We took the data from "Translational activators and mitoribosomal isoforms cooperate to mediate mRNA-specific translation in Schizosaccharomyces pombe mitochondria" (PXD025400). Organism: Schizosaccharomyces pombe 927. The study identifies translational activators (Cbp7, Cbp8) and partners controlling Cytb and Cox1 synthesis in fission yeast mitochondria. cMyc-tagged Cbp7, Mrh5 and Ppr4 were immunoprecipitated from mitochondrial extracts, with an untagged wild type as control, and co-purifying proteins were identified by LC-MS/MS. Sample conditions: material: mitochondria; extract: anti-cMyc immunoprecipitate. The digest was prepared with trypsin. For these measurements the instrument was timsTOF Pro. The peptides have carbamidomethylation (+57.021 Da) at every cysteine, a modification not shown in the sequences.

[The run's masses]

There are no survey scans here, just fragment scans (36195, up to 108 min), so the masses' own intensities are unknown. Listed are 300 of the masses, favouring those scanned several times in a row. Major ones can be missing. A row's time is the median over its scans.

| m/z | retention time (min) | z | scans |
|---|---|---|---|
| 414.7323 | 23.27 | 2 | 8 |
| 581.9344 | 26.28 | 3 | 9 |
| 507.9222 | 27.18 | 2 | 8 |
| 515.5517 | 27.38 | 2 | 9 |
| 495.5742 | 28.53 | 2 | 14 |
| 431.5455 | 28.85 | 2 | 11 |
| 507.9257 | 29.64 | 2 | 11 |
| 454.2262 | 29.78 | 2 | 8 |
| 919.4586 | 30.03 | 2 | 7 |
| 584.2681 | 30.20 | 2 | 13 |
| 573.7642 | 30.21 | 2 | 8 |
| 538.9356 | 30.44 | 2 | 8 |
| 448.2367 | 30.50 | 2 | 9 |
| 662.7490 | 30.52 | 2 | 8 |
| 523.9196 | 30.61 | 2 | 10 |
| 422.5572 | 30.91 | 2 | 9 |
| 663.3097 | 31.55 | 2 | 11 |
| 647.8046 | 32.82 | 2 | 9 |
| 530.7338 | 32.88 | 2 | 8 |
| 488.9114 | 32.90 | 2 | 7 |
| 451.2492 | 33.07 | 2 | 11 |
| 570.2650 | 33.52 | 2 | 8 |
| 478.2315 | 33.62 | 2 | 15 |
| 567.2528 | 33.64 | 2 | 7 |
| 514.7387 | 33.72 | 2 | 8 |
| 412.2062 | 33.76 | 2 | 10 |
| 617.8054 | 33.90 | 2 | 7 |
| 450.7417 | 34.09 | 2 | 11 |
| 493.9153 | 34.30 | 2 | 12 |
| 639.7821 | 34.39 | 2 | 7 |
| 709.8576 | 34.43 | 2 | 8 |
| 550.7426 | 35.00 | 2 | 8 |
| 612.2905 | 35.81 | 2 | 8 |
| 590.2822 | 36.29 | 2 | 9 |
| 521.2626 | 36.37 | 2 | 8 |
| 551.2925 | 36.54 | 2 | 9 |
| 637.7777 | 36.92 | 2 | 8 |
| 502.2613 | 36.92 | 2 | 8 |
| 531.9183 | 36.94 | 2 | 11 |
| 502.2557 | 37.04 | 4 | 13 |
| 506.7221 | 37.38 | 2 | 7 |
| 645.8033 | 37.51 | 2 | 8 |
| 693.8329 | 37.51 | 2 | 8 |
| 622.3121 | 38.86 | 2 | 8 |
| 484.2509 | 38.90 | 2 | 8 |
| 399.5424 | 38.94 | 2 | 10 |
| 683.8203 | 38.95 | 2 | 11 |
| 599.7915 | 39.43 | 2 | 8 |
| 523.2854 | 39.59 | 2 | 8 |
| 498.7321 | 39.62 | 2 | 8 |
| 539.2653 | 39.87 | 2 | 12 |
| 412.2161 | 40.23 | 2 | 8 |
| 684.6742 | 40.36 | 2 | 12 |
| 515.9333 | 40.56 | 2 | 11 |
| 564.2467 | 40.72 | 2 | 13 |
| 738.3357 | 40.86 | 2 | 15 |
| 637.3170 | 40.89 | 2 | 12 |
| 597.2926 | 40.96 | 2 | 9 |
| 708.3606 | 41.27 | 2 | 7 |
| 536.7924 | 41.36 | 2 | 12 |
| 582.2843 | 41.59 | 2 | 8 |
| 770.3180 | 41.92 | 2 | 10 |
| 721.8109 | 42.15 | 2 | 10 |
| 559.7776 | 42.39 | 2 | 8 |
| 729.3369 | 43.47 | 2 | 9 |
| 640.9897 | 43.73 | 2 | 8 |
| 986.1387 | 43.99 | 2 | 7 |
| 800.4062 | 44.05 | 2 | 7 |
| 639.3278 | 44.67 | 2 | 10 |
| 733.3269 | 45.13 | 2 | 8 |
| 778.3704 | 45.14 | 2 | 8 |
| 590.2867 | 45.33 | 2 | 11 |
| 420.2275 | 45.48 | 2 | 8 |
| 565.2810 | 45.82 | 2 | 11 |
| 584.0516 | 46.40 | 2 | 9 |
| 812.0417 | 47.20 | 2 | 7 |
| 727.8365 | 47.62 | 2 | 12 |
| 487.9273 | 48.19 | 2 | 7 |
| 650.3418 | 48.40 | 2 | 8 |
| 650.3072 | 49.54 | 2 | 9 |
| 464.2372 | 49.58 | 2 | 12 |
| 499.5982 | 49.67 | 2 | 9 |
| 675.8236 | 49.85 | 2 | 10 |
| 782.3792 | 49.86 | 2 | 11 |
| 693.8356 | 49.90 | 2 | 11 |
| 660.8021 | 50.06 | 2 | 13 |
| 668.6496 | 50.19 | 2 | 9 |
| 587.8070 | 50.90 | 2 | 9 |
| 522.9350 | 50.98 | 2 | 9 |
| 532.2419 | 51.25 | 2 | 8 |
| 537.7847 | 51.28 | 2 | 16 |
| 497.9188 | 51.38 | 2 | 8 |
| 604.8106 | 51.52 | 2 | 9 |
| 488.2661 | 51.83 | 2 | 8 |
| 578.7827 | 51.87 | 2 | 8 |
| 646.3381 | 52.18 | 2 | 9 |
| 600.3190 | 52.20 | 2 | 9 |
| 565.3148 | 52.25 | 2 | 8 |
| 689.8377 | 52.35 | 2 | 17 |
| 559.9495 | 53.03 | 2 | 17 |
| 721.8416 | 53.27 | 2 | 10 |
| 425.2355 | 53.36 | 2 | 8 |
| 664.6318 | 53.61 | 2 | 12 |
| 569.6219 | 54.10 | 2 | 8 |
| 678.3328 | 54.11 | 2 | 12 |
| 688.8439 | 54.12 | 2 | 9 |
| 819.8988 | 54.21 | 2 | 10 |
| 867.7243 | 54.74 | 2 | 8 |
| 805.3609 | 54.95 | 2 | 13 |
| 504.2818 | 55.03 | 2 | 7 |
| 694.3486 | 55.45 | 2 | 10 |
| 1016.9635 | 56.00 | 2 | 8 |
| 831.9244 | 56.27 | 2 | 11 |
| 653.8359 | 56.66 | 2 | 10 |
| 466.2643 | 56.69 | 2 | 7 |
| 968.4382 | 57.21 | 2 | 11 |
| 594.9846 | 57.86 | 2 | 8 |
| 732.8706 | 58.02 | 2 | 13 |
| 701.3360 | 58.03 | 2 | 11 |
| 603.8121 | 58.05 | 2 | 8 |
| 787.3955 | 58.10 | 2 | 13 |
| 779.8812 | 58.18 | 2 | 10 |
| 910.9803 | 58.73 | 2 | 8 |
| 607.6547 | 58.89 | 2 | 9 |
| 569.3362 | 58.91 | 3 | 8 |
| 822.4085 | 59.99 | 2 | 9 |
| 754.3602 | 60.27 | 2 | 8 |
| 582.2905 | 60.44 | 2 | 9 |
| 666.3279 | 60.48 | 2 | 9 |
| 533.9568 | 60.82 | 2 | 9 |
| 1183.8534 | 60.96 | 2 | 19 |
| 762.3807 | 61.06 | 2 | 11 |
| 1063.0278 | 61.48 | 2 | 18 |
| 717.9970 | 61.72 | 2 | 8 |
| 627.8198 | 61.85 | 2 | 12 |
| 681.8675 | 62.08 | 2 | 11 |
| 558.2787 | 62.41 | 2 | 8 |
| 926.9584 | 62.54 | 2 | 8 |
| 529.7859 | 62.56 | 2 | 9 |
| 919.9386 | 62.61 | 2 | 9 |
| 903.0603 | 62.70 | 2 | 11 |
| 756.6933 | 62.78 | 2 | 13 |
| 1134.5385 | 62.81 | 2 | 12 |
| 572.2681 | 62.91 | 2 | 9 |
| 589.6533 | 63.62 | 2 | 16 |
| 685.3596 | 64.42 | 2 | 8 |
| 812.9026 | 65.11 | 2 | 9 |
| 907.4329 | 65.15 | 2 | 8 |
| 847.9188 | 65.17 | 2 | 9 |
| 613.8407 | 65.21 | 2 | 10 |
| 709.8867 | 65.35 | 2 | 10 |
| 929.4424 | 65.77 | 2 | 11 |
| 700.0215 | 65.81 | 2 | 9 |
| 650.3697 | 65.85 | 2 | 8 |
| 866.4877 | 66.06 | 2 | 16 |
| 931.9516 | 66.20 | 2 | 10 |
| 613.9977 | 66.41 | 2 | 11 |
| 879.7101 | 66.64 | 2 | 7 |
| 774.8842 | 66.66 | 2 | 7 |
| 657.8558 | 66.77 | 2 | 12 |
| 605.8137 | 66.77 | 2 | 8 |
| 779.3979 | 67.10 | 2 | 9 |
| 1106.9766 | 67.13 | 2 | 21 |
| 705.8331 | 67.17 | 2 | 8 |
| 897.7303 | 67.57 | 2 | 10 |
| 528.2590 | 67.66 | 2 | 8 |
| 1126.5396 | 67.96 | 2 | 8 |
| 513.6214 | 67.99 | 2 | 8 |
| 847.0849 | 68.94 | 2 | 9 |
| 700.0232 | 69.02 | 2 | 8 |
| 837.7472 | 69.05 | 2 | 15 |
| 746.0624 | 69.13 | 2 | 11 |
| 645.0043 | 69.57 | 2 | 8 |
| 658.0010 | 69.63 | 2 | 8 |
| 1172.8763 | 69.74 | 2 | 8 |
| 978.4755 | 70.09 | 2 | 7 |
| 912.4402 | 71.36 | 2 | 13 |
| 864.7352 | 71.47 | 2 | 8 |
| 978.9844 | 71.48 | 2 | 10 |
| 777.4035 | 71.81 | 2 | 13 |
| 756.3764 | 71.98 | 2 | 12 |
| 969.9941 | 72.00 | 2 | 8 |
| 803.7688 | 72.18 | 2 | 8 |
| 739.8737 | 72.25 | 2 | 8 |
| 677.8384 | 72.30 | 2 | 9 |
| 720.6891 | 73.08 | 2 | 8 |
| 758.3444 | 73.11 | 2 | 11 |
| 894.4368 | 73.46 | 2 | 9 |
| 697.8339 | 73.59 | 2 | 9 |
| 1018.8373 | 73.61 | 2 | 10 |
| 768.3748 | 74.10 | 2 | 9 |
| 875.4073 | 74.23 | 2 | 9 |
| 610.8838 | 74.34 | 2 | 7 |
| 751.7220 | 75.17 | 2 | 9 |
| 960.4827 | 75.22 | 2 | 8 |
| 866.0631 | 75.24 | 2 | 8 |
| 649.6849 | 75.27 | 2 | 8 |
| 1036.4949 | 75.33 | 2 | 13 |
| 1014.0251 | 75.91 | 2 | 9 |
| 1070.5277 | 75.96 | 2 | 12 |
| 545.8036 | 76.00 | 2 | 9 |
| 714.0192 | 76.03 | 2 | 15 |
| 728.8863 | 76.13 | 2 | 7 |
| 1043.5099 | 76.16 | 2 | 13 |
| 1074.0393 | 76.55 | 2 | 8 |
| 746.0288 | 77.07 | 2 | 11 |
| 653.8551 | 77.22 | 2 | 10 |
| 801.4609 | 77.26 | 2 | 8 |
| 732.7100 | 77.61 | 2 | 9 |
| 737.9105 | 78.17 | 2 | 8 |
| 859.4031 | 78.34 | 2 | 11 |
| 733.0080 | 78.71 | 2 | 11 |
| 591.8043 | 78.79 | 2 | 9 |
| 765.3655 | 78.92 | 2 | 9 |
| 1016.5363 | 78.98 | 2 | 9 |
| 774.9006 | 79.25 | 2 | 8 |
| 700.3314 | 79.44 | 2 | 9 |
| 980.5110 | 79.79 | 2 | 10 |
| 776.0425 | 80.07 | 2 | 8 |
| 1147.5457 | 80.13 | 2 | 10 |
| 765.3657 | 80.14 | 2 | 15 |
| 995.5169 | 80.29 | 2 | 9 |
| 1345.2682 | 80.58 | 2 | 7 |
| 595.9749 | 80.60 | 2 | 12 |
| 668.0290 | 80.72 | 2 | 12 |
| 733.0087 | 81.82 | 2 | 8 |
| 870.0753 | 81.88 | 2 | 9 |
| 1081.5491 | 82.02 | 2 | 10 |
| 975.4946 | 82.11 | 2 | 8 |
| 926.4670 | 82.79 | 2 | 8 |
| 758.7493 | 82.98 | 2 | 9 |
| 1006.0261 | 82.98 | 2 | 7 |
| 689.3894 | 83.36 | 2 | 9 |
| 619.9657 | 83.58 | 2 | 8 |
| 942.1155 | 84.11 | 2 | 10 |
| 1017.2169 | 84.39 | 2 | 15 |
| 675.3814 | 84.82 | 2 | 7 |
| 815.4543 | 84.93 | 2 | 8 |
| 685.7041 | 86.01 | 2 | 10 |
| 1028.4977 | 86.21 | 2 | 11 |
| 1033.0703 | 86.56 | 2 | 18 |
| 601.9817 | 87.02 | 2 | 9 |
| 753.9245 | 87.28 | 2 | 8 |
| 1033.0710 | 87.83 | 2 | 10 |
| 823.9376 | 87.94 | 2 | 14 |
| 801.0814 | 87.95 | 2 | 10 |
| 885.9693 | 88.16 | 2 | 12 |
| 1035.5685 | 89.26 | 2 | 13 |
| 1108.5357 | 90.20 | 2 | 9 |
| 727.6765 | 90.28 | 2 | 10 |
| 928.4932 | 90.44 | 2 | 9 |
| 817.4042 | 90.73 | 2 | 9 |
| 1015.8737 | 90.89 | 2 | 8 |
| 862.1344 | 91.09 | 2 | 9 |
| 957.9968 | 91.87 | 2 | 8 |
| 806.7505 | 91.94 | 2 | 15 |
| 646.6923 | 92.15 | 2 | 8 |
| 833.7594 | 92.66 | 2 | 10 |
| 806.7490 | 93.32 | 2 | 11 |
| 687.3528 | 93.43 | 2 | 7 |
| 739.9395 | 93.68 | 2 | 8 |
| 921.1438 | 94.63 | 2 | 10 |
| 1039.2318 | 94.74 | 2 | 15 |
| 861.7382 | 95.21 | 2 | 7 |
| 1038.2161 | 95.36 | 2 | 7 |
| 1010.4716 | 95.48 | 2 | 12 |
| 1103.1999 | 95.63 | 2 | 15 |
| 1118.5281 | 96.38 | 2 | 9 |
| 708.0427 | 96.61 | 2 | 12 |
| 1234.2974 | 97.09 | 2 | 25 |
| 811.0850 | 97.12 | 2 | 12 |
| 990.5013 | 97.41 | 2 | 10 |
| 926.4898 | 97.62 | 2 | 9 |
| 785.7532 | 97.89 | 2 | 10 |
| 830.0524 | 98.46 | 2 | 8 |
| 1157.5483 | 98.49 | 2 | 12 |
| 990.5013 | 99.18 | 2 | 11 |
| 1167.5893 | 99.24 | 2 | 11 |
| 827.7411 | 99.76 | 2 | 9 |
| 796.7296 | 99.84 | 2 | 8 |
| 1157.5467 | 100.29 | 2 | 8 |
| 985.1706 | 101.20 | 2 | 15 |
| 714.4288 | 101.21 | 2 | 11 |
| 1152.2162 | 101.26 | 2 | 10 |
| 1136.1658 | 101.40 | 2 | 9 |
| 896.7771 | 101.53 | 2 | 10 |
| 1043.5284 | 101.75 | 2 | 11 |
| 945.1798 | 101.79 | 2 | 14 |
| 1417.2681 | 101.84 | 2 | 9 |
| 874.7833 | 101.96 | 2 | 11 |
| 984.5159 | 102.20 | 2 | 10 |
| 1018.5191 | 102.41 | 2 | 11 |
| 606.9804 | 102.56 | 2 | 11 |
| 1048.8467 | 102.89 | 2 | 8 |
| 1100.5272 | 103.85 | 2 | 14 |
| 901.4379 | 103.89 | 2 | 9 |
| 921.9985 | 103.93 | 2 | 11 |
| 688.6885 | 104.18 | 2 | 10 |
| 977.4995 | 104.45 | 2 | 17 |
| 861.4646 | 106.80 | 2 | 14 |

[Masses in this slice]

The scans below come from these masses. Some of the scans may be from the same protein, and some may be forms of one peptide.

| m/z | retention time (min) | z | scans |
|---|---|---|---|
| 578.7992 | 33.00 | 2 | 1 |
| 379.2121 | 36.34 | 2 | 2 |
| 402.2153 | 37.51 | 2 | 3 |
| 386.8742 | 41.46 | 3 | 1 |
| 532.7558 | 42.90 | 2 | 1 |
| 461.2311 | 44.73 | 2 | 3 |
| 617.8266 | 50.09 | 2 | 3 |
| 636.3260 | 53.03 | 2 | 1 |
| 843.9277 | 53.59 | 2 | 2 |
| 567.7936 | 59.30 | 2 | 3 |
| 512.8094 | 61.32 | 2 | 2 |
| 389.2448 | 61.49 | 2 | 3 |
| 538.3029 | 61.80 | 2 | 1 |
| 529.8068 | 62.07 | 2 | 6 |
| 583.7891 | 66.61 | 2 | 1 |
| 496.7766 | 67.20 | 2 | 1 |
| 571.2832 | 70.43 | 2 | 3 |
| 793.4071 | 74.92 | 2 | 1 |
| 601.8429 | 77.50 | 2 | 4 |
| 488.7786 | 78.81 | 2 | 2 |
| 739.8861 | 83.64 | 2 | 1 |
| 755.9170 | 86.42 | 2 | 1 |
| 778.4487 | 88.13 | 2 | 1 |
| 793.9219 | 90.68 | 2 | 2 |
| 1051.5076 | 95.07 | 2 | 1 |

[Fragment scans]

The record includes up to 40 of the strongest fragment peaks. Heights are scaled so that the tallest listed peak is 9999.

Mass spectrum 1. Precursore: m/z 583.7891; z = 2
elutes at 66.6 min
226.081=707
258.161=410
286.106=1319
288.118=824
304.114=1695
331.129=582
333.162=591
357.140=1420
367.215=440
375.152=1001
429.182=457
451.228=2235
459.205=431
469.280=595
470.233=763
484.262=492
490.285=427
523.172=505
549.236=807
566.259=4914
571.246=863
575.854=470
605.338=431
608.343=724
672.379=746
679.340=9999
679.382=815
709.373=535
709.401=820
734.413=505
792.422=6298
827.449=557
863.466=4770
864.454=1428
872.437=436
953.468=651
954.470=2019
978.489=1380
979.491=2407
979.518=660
Possible sequences:
- STDALIDFER | very strong, 99%
Source protein: Vacuolar protein sorting-associated protein 33 (vps33, Q9P7V6)
Explained peaks:
- 451.228: y3
- 566.259: y4
- 679.340: y5
- 792.422: y6
- 863.466: y7
- 978.489: y8
- 304.114: b3
- 375.152: b4
- 549.236: y4-NH3
- 286.106: b3-H2O
- 357.140: b4-H2O
- 470.233: b5-H2O
- 288.118: internal TDA

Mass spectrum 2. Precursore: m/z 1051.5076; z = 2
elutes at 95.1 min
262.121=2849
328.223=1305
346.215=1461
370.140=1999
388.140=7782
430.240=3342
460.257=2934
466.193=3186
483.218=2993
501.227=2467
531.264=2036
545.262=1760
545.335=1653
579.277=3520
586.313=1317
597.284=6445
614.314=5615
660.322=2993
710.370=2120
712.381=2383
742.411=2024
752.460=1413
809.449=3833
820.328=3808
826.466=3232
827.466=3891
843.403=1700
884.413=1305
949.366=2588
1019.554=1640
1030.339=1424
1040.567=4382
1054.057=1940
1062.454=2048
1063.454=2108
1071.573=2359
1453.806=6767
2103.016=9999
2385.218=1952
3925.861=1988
Possible sequences:
- NGDTLIIVDVIECDDPSAR | very strong, 99%
Source protein: Uncharacterized protein C167.05 (SPAC167.05, P87132)
Explained peaks:
- 430.240: y4
- 545.262: y5
- 820.328: y7
- 949.366: y8
- 1062.454: y9
- 388.140: b4
- 501.227: b5
- 614.314: b6
- 826.466: b8
- 1040.567: b10
- 370.140: b4-H2O
- 483.218: b5-H2O
- 597.284: b6-NH3
- 710.370: b7-NH3
- 809.449: b8-NH3
- 328.223: internal TLI
- 1063.454: y9 isotope

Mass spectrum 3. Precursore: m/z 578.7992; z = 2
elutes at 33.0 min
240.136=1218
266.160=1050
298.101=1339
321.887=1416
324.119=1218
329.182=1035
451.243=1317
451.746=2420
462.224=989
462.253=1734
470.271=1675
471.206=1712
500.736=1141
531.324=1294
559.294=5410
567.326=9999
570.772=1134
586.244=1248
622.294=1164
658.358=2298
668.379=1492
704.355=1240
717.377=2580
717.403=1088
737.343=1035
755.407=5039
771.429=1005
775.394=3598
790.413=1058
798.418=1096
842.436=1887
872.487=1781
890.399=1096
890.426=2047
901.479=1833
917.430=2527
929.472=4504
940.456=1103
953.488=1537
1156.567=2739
Possible sequences:
- LNSSSTPPTPR | very strong, 99%
Source protein: GTPase-activating protein gyp7 (gyp7, Q9UUH7)
Explained peaks:
- 470.271: y4
- 567.326: y5
- 668.379: y6
- 755.407: y7
- 842.436: y8
- 929.472: y9

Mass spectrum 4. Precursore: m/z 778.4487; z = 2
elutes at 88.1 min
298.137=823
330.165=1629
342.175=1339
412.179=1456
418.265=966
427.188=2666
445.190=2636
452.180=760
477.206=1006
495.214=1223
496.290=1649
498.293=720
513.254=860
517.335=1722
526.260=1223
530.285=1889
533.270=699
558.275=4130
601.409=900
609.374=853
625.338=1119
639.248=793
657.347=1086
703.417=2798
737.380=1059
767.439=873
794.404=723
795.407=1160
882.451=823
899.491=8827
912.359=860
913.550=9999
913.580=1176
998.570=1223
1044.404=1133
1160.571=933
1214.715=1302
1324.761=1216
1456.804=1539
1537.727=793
Possible sequences:
- VNQSTLPIWVLASK | strong, 90%
Source protein: Protein MON2 homolog (mon2, Q09853)
Explained peaks:
- 418.265: y4
- 517.335: y5
- 703.417: y6
- 913.550: y8
- 1214.715: y11
- 1456.804: y13
- 342.175: b3
- 1324.761: y12-H2O
- 412.179: b4-NH3
- 625.338: b6-H2O
- 496.290: internal PIWV
- 609.374: internal PIWVL
Apparently also in the isolation window: DLSELVPVGITAEGR, 2+, precursor 778.42. Ions: b4 445.190, y5 533.270, b5 558.275, b6 657.347, y9 899.491

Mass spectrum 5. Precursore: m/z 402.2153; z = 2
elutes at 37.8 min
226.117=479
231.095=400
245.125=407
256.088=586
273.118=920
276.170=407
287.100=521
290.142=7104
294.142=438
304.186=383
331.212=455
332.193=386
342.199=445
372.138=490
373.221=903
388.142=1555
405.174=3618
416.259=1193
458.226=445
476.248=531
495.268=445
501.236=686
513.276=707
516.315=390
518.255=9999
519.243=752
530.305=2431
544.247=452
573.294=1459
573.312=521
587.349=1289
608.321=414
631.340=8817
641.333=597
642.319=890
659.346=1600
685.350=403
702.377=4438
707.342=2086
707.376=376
Possible sequences:
- TAIIDDR | very strong, 99%
Source protein: Uncharacterized mitochondrial carrier C19G12.05 (SPAC19G12.05, O13844)
Explained peaks:
- 290.142: y2
- 405.174: y3
- 518.255: y4
- 631.340: y5
- 702.377: y6
- 273.118: y2-NH3
- 388.142: y3-NH3
- 501.236: y4-NH3
- 685.350: y6-NH3
- 342.199: internal IID

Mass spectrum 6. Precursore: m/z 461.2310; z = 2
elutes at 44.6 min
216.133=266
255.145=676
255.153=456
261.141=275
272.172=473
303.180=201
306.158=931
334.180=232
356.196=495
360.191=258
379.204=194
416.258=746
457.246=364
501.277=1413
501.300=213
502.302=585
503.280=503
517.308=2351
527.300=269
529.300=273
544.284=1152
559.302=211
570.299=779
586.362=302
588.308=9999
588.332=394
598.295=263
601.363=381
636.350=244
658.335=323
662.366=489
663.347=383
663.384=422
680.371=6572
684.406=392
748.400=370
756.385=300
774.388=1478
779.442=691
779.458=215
Possible sequences:
- FWSGATPR | very strong, 99%
Source protein: Uncharacterized mitochondrial carrier C19G12.05 (SPAC19G12.05, O13844)
Explained peaks:
- 272.172: y2
- 501.277: y5
- 588.308: y6
- 774.388: y7
- 255.145: y2-NH3
- 356.196: y3-NH3
- 570.299: y6-H2O
- 756.385: y7-H2O
- 306.158: a2

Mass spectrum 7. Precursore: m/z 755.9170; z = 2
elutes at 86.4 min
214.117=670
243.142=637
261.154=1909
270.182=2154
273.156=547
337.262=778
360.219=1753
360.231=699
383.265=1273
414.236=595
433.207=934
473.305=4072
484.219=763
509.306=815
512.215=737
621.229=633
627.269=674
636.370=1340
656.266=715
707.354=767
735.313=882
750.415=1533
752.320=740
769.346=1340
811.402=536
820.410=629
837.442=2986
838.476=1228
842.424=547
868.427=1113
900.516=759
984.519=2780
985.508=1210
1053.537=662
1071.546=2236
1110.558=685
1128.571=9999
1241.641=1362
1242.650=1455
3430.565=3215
Possible sequences:
- GVLLGSFSNYLVNK | very strong, 99%
Source protein: Uncharacterized protein C167.05 (SPAC167.05, P87132)
Explained peaks:
- 261.154: y2
- 360.219: y3
- 473.305: y4
- 636.370: y5
- 750.415: y6
- 837.442: y7
- 984.519: y8
- 1071.546: y9
- 1128.571: y10
- 1241.641: y11
- 270.182: b3
- 383.265: b4
- 820.410: y7-NH3
- 1053.537: y9-H2O
- 1110.558: y10-H2O
- 509.306: b6-H2O
- 214.117: internal VN
- 512.215: internal FSNY
- 1242.650: y11 isotope

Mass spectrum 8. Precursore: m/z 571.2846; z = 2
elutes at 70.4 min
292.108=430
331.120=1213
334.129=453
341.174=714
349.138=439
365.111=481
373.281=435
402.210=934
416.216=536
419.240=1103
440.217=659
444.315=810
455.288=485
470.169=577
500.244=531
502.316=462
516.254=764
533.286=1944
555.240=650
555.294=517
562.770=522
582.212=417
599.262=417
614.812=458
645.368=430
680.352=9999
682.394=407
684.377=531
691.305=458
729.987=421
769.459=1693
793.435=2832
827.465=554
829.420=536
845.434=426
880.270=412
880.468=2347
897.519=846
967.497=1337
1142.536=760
Possible sequences:
- SSSSIFNPFR | very strong, 99%
Source protein: GTPase-activating protein gyp7 (gyp7, Q9UUH7)
Explained peaks:
- 419.240: y3
- 533.286: y4
- 680.352: y5
- 793.435: y6
- 880.468: y7
- 967.497: y8
- 349.138: b4
- 402.210: y3-NH3
- 516.254: y4-NH3
- 562.770: precursor-NH3++

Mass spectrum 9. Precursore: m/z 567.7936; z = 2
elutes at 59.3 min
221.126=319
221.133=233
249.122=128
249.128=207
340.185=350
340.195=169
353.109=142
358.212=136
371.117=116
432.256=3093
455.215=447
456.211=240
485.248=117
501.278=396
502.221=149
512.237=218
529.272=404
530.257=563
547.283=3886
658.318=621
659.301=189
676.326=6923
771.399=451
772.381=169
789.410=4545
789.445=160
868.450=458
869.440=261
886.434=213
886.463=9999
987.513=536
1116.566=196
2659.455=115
Possible sequences: not identified

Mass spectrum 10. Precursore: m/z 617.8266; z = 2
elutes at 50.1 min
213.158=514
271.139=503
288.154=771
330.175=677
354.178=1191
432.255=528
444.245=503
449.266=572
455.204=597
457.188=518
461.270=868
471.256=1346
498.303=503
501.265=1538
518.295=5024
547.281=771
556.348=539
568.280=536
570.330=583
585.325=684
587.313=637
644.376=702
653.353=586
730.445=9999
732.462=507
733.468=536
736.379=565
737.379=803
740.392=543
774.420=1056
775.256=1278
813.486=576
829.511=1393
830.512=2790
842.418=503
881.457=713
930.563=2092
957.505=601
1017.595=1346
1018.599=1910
Possible sequences:
- GCSTVIVGNSLK | very strong, 99%
Source protein: Uncharacterized mitochondrial carrier C19G12.05 (SPAC19G12.05, O13844)
Explained peaks:
- 461.270: y4
- 518.295: y5
- 730.445: y7
- 829.511: y8
- 930.563: y9
- 1017.595: y10
- 444.245: y4-NH3
- 501.265: y5-NH3
- 213.158: internal VI
- 271.139: internal VGN
- 288.154: internal STV

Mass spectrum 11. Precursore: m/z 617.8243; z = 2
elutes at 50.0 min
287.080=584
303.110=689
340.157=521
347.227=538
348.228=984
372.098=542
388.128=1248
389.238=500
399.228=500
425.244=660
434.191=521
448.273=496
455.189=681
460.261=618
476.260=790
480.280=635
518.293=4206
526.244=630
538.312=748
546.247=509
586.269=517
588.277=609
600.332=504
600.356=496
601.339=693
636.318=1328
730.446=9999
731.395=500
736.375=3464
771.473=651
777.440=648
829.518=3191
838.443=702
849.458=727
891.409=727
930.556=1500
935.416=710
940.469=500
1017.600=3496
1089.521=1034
The same precursor as scan 10 and at about the same time. Shared peaks include scan 10's y5, y7, y8, y9 and y10.
Possible sequences:
- GCSTVIVGNSLK | very strong, 99%
Source protein: Uncharacterized mitochondrial carrier C19G12.05 (SPAC19G12.05, O13844)
Explained peaks:
- 347.227: y3
- 518.293: y5
- 730.446: y7
- 829.518: y8
- 930.556: y9
- 1017.600: y10
- 600.332: y6-NH3
- 287.080: b3-H2O
- 388.128: b4-H2O

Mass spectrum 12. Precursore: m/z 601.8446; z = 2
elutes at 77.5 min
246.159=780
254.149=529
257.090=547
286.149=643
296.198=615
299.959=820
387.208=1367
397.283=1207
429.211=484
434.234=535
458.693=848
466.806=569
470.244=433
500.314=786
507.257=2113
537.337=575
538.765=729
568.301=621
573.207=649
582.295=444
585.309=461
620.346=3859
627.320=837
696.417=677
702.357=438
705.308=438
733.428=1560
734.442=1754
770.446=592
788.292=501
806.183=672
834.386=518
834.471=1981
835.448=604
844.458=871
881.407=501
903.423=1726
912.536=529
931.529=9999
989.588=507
Possible sequences:
- ASLPTLICLSK | very strong, 99%
Source protein: Protein MON2 homolog (mon2, Q09853)
Explained peaks:
- 507.257: y4
- 620.346: y5
- 733.428: y6
- 834.471: y7
- 931.529: y8
- 696.417: b7
- 254.149: b3-H2O
- 387.208: internal LIC
- 585.309: internal PTLIC

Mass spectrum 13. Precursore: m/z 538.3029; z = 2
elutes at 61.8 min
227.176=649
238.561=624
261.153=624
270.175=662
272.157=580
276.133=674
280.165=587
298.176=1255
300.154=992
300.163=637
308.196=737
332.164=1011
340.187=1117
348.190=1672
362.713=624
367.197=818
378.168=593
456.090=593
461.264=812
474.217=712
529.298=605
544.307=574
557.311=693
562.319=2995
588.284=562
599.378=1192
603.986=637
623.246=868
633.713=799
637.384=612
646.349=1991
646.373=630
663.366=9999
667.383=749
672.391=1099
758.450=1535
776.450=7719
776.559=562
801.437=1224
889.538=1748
Possible sequences:
- DALLTTLSNK | very strong, 99%
Source protein: Protein MON2 homolog (mon2, Q09853)
Explained peaks:
- 261.153: y2
- 348.190: y3
- 461.264: y4
- 562.319: y5
- 663.366: y6
- 776.450: y7
- 889.538: y8
- 300.154: b3
- 544.307: y5-H2O
- 646.349: y6-NH3
- 758.450: y7-H2O
- 272.157: a3
- 529.298: precursor-H2O++
- 227.176: internal LL

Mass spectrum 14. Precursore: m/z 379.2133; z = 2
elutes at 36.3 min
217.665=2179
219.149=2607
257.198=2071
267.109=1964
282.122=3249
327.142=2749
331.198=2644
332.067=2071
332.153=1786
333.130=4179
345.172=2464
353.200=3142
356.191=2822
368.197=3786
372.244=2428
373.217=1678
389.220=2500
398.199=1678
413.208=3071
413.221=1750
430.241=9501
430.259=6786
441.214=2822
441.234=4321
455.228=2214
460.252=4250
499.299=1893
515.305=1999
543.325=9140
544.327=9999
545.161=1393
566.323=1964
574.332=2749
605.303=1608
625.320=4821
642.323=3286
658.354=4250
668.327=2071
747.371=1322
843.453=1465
Possible sequences:
- VDIGPTR | very strong, 98%
Source protein: Uncharacterized protein C167.05 (SPAC167.05, P87132)
Explained peaks:
- 373.217: y3
- 430.241: y4
- 543.325: y5
- 658.354: y6
- 356.191: y3-NH3
- 413.208: y4-NH3

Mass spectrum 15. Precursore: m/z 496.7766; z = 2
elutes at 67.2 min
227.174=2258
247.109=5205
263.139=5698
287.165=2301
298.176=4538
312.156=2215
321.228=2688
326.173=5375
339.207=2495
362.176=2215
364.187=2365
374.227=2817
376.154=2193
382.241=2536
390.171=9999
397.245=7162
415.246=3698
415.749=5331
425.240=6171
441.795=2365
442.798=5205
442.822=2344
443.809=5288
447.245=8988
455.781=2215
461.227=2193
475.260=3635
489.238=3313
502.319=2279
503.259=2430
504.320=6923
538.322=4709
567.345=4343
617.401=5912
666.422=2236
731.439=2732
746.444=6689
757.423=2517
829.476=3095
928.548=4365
Possible sequences:
- VM[Oxidation]EILKPF | very strong, 99%
Source protein: Uncharacterized mitochondrial carrier C19G12.05 (SPAC19G12.05, O13844)
Explained peaks:
- 263.139: y2
- 504.320: y4
- 617.401: y5
- 746.444: y6
- 447.245: y7++
- 247.109: b2
- 376.154: b3
- 489.238: b4
- 829.476: y7-CH4SO
- 415.246: y7-CH4SO++
- 312.156: b3-CH4SO
- 425.240: b4-CH4SO
- 538.322: b5-CH4SO
- 666.422: b6-CH4SO
- 390.171: internal M[Oxidation]EI

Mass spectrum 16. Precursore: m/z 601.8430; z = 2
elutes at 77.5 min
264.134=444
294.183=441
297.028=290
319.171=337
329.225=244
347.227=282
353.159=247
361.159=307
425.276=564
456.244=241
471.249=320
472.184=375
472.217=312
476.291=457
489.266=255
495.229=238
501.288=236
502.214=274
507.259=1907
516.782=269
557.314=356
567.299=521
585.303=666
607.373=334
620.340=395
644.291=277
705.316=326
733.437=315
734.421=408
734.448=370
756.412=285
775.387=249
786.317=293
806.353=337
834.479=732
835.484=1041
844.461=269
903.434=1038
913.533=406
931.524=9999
The same precursor as scan 12 and at about the same time. Recurring here: scan 12's y4, y5, y6, y7 and y8.
Possible sequences:
- ASLPTLICLSK | very strong, 99%
Source protein: Protein MON2 homolog (mon2, Q09853)
Explained peaks:
- 347.227: y3
- 507.259: y4
- 620.340: y5
- 733.437: y6
- 834.479: y7
- 931.524: y8
- 557.314: y10-H2O++
- 425.276: internal LPTL
- 585.303: internal PTLIC

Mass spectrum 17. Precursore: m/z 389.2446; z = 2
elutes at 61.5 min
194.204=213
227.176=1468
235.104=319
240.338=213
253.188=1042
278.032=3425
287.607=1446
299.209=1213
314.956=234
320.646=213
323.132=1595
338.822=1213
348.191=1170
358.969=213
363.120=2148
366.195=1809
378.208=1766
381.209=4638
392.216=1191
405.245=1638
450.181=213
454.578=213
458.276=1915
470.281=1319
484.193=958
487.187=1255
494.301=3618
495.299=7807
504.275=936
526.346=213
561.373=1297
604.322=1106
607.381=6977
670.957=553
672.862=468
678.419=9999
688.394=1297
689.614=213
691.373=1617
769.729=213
Possible sequences:
- VALLFSK | strong, 95%
Source protein: GTPase-activating protein gyp7 (gyp7, Q9UUH7)
Explained peaks:
- 381.209: y3
- 494.301: y4
- 607.381: y5
- 678.419: y6
- 526.346: b5-H2O
- 348.191: internal LFS

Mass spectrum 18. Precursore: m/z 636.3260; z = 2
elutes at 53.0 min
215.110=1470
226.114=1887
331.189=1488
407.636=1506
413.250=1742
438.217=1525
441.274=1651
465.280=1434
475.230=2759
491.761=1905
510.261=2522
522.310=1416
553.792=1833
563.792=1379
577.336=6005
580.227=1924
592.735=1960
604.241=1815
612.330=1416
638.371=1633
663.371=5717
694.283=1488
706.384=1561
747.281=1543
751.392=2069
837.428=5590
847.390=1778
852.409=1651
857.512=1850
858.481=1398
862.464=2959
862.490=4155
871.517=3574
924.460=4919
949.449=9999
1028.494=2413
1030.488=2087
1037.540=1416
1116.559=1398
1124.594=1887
Possible sequences:
- FSLSSSSSQITK | strong, 90%
Source protein: Vacuolar protein sorting-associated protein 33 (vps33, Q9P7V6)
Explained peaks:
- 663.371: y6
- 837.428: y8
- 924.460: y9
- 1037.540: y10
- 1124.594: y11
- 553.792: y11-H2O++

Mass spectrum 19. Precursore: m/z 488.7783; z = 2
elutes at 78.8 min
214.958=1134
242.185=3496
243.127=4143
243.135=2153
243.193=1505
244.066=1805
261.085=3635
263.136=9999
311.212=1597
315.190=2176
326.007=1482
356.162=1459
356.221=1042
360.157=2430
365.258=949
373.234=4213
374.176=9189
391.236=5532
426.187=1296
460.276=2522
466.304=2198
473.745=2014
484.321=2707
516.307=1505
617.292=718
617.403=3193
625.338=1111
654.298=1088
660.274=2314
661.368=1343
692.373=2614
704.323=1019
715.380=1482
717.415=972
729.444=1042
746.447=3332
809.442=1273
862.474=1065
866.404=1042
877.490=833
Against scan 15, this peptide measures about 16.00 Da lighter. Recurring here: that scan's y2, y5 and y6. Shifted by that mass: scan 15's b3 to 360.157.
Possible sequences:
- VMEILKPF | very strong, 99%
Source protein: Uncharacterized mitochondrial carrier C19G12.05 (SPAC19G12.05, O13844)
Explained peaks:
- 263.136: y2
- 391.236: y3
- 617.403: y5
- 746.447: y6
- 877.490: y7
- 360.157: b3
- 356.162: internal MEI-H2O
- 356.221: internal EIL
- 374.176: internal MEI

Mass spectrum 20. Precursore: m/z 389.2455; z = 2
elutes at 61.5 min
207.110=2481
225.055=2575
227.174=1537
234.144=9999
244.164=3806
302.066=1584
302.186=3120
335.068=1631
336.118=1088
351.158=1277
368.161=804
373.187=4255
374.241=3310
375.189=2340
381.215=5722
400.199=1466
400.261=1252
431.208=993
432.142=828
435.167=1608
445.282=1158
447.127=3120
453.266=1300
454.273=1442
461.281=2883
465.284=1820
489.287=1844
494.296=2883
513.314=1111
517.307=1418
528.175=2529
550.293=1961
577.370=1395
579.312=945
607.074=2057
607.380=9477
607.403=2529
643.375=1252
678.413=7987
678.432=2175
The same precursor as scan 17 and at about the same time. The peaks in common include scan 17's y3, y4, y5 and y6.
Possible sequences:
- VALLFSK | very strong, 99%
Source protein: GTPase-activating protein gyp7 (gyp7, Q9UUH7)
Explained peaks:
- 234.144: y2
- 381.215: y3
- 494.296: y4
- 607.380: y5
- 678.413: y6
- 374.241: internal LLF
- 445.282: internal ALLF

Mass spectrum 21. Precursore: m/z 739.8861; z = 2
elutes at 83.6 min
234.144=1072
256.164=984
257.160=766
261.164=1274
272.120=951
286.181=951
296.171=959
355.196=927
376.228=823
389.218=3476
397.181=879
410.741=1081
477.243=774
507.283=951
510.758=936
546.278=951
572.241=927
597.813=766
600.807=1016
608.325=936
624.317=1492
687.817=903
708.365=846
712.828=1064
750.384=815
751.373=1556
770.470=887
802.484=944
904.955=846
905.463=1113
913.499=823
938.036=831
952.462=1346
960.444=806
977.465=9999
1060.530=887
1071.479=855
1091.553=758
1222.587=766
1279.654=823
Possible sequences:
- LFQIPEFQDSVR | strong, 90%
Source protein: Protein MON2 homolog (mon2, Q09853)
Explained peaks:
- 751.373: y6
- 977.465: y8
- 261.164: b2
- 389.218: b3
- 257.160: y2-NH3
- 960.444: y8-NH3
- 600.807: y10-H2O++

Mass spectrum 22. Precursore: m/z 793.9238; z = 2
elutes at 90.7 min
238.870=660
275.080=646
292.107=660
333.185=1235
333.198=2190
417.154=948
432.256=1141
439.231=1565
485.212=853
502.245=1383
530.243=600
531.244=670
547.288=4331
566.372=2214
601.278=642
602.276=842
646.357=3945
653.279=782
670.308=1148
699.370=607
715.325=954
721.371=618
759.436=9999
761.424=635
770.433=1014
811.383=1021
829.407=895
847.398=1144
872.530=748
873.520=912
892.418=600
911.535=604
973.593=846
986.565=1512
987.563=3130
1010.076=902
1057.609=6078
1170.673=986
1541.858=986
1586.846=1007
Possible sequences:
- AANCLANILVDVASR | very strong, 99%
Source protein: Protein MON2 homolog (mon2, Q09853)
Explained peaks:
- 333.185: y3
- 432.256: y4
- 547.288: y5
- 646.357: y6
- 759.436: y7
- 872.530: y8
- 986.565: y9
- 1057.609: y10
- 1170.673: y11
- 417.154: b4
- 530.243: b5
- 601.278: b6
- 715.325: b7
- 811.383: b8-NH3
- 502.245: a5
- 1586.846: precursor
- 275.080: internal NC

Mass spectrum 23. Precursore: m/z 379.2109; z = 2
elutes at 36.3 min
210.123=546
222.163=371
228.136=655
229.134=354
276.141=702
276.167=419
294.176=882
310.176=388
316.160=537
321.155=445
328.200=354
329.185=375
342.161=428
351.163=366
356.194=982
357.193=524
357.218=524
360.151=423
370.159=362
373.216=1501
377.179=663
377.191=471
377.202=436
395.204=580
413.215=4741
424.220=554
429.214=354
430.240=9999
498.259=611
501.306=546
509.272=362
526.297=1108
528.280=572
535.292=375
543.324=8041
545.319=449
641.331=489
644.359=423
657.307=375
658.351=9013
Same precursor as scan 14 and at about the same time. Shared peaks include scan 14's y3, y4, y5 and y6.
Possible sequences:
- VDIGPTR | very strong, 99%
Source protein: Uncharacterized protein C167.05 (SPAC167.05, P87132)
Explained peaks:
- 276.167: y2
- 373.216: y3
- 430.240: y4
- 543.324: y5
- 658.351: y6
- 356.194: y3-NH3
- 413.215: y4-NH3
- 526.297: y5-NH3
- 641.331: y6-NH3
- 310.176: b3-H2O

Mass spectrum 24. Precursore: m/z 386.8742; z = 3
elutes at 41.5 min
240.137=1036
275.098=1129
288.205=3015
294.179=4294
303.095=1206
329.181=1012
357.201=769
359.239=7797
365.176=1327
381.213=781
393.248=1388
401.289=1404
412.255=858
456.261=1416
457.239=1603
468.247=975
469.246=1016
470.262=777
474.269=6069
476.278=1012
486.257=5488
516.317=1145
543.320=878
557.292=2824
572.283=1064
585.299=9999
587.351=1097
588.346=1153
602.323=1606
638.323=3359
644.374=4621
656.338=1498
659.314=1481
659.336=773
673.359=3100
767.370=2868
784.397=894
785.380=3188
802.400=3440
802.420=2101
Possible sequences:
- DIKEAQDALR | very strong, 99%
Source protein: Dolichol-phosphate mannosyltransferase subunit 3 (dpm3, O94633)
Explained peaks:
- 288.205: y2
- 359.239: y3
- 474.269: y4
- 602.323: y5
- 673.359: y6
- 802.400: y7
- 486.257: b4
- 557.292: b5
- 456.261: y4-H2O
- 457.239: y4-NH3
- 585.299: y5-NH3
- 656.338: y6-NH3
- 784.397: y7-H2O
- 785.380: y7-NH3
- 468.247: b4-H2O
- 329.181: internal KEA

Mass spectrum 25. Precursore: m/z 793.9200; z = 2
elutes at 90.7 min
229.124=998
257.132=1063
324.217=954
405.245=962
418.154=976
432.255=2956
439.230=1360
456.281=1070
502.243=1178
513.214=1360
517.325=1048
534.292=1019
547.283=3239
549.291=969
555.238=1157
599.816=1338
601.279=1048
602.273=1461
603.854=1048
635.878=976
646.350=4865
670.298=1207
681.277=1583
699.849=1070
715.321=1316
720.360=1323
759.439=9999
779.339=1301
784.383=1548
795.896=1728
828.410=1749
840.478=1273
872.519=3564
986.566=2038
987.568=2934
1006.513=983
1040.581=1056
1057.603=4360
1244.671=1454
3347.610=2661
Same precursor as scan 22 and at about the same time. The peaks in common include scan 22's b7, y4, y5, y6, y7, y8, y9 and y10.
Possible sequences:
- AANCLANILVDVASR | very strong, 99%
Source protein: Protein MON2 homolog (mon2, Q09853)
Explained peaks:
- 432.255: y4
- 547.283: y5
- 646.350: y6
- 759.439: y7
- 872.519: y8
- 986.566: y9
- 1057.603: y10
- 601.279: b6
- 715.321: b7
- 828.410: b8
- 1040.581: y10-NH3
- 513.214: b5-NH3

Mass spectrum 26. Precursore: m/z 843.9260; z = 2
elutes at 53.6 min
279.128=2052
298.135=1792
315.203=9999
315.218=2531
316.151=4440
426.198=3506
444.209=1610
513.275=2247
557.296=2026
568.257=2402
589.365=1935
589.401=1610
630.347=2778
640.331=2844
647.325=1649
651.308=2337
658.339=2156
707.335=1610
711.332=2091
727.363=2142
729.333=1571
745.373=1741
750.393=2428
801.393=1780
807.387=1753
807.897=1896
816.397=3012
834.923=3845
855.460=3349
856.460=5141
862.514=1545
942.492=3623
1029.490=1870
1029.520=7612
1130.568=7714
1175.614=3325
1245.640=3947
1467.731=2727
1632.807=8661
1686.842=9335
Possible sequences:
- LSDIQTSSPSQDIPAK | strong, 90%
Source protein: Uncharacterized protein C167.05 (SPAC167.05, P87132)
Explained peaks:
- 315.203: y3
- 855.460: y8
- 942.492: y9
- 1029.520: y10
- 1130.568: y11
- 316.151: b3
- 557.296: b5
- 658.339: b6
- 745.373: b7
- 640.331: b6-H2O
- 727.363: b7-H2O
- 630.347: a6
- 834.923: precursor-H2O++
- 444.209: internal SDIQ

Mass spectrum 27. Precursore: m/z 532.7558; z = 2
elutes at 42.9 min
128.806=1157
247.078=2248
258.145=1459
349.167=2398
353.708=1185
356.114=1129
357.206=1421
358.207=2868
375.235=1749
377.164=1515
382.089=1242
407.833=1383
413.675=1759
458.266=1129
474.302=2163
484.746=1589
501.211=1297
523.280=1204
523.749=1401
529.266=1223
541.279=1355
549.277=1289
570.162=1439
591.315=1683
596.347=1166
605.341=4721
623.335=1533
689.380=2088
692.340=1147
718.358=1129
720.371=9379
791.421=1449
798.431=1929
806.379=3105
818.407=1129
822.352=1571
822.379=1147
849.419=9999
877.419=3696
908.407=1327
Possible sequences:
- NTEDMVISR | very strong, 99%
Source protein: Protein MON2 homolog (mon2, Q09853)
Explained peaks:
- 375.235: y3
- 474.302: y4
- 605.341: y5
- 720.371: y6
- 849.419: y7
- 358.207: y3-NH3
- 523.749: precursor-H2O++

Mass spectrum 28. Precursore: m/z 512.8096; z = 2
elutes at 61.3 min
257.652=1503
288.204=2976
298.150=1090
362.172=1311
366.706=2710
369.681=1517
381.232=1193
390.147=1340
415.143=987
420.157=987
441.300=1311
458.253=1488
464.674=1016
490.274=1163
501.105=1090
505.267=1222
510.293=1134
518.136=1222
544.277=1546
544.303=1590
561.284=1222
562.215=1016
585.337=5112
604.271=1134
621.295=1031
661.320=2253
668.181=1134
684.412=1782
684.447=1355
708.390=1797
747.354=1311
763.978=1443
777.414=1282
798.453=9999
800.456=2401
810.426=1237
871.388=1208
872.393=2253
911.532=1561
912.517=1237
Possible sequences:
- IINVAPELR | very strong, 99%
Source protein: Protein MON2 homolog (mon2, Q09853)
Explained peaks:
- 288.204: y2
- 257.652: y4++
- 585.337: y5
- 684.412: y6
- 798.453: y7
- 911.532: y8

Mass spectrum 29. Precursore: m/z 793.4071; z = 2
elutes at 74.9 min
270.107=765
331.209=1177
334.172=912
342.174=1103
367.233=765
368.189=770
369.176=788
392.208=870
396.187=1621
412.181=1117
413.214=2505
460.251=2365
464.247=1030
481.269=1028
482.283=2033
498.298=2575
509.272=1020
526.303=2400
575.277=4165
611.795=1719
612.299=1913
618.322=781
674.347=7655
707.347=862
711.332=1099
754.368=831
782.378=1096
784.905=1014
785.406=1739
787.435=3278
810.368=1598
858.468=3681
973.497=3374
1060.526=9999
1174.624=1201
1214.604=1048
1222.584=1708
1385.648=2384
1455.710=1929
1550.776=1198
Possible sequences:
- LANNLSDAIVDEVGR | very strong, 99%
Source protein: Uncharacterized protein C167.05 (SPAC167.05, P87132)
Explained peaks:
- 331.209: y3
- 460.251: y4
- 575.277: y5
- 674.347: y6
- 787.435: y7
- 858.468: y8
- 973.497: y9
- 1060.526: y10
- 413.214: b4
- 526.303: b5
- 1455.710: y14-NH3
- 396.187: b4-NH3
- 509.272: b5-NH3
- 711.332: b7-NH3
- 784.905: precursor-NH3++
- 342.174: internal NNL
- 785.406: precursor-NH3++ isotope

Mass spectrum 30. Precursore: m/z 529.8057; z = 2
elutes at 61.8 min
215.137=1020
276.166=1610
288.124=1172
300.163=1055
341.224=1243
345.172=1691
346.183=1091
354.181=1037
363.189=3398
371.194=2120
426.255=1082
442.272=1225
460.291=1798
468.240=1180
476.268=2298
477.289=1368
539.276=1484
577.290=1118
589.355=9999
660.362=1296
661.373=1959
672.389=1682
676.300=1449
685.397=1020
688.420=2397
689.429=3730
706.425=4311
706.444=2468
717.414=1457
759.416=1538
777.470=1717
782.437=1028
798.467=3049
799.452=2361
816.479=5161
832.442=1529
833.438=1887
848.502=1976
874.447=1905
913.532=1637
Possible sequences:
- ELQVLLESK | very strong, 99%
Source protein: GTPase-activating protein gyp7 (gyp7, Q9UUH7)
Explained peaks:
- 363.189: y3
- 476.268: y4
- 589.355: y5
- 688.420: y6
- 816.479: y7
- 371.194: b3
- 345.172: y3-H2O
- 798.467: y7-H2O
- 799.452: y7-NH3
- 215.137: a2

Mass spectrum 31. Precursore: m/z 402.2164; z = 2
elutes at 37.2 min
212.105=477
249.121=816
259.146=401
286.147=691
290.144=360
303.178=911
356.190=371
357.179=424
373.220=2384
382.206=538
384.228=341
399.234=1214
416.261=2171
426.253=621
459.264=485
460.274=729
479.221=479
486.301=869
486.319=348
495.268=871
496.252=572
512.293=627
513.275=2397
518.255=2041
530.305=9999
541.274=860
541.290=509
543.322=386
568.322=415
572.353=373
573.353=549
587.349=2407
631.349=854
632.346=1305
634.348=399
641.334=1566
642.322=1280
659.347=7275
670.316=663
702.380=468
The same precursor as scan 5. Recurring here: scan 5's y2, y4, y5 and y6.
Possible sequences:
- TAIIDDR | strong, 90%
Source protein: Uncharacterized mitochondrial carrier C19G12.05 (SPAC19G12.05, O13844)
Explained peaks:
- 290.144: y2
- 518.255: y4
- 631.349: y5
- 702.380: y6

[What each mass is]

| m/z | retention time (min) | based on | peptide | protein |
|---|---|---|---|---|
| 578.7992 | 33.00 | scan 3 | LNSSSTPPTPR | gyp7 |
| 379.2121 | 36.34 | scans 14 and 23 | VDIGPTR | SPAC167.05 |
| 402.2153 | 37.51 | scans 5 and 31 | TAIIDDR | SPAC19G12.05 |
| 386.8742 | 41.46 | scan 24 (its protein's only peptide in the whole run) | DIKEAQDALR | dpm3 (rests on one peptide) |
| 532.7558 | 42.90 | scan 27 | NTEDMVISR | mon2 |
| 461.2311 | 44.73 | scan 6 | FWSGATPR | SPAC19G12.05 |
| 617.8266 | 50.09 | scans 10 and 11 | GCSTVIVGNSLK | SPAC19G12.05 |
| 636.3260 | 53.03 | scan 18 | FSLSSSSSQITK | vps33 |
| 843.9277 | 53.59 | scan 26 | LSDIQTSSPSQDIPAK | SPAC167.05 |
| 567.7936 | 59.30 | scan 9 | unknown | - |
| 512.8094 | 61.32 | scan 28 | IINVAPELR | mon2 |
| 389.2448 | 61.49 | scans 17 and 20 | VALLFSK | gyp7 |
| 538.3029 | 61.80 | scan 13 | DALLTTLSNK | mon2 |
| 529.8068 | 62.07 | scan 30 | ELQVLLESK | gyp7 |
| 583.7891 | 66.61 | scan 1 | STDALIDFER | vps33 |
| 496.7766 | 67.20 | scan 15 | VM[Oxidation]EILKPF | SPAC19G12.05 |
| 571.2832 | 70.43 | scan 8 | SSSSIFNPFR | gyp7 |
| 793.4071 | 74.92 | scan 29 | LANNLSDAIVDEVGR | SPAC167.05 |
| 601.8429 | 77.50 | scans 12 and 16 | ASLPTLICLSK | mon2 |
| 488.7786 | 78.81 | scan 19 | VMEILKPF | SPAC19G12.05 |
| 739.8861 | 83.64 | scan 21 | LFQIPEFQDSVR | mon2 |
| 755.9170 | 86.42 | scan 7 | GVLLGSFSNYLVNK | SPAC167.05 |
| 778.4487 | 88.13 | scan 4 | VNQSTLPIWVLASK | mon2 |
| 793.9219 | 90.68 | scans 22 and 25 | AANCLANILVDVASR | mon2 |
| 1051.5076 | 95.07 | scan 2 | NGDTLIIVDVIECDDPSAR | SPAC167.05 |

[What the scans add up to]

- Scans 1 and 18: 2 peptides of Vacuolar protein sorting-associated protein 33 (vps33, Q9P7V6). These scans cover residues 157-166 and 269-280 of its 592 residues.
- Scans 2, 7, 14, 23, 26 and 29: 5 peptides of Uncharacterized protein C167.05 (SPAC167.05, P87132). These scans cover residues 240-255, 397-403, 457-475, 547-560 and 585-599 of its 601 residues.
- Scans 3, 8, 17, 20 and 30: 4 peptides of GTPase-activating protein gyp7 (gyp7, Q9UUH7). These scans cover residues 29-35, 239-259 and 303-311 of its 743 residues.
- Scans 4, 12, 13, 16, 21, 22, 25, 27 and 28: 7 peptides of Protein MON2 homolog (mon2, Q09853). These scans cover residues 232-243, 541-550, 815-823, 826-840, 1296-1306, 1352-1365 and 1467-1475 of its 1616 residues.
- Scans 5, 6, 10, 11, 15, 19 and 31: 4 peptides of Uncharacterized mitochondrial carrier C19G12.05 (SPAC19G12.05, O13844). These scans cover residues 68-79, 130-136, 259-266 and 284-291 of its 291 residues.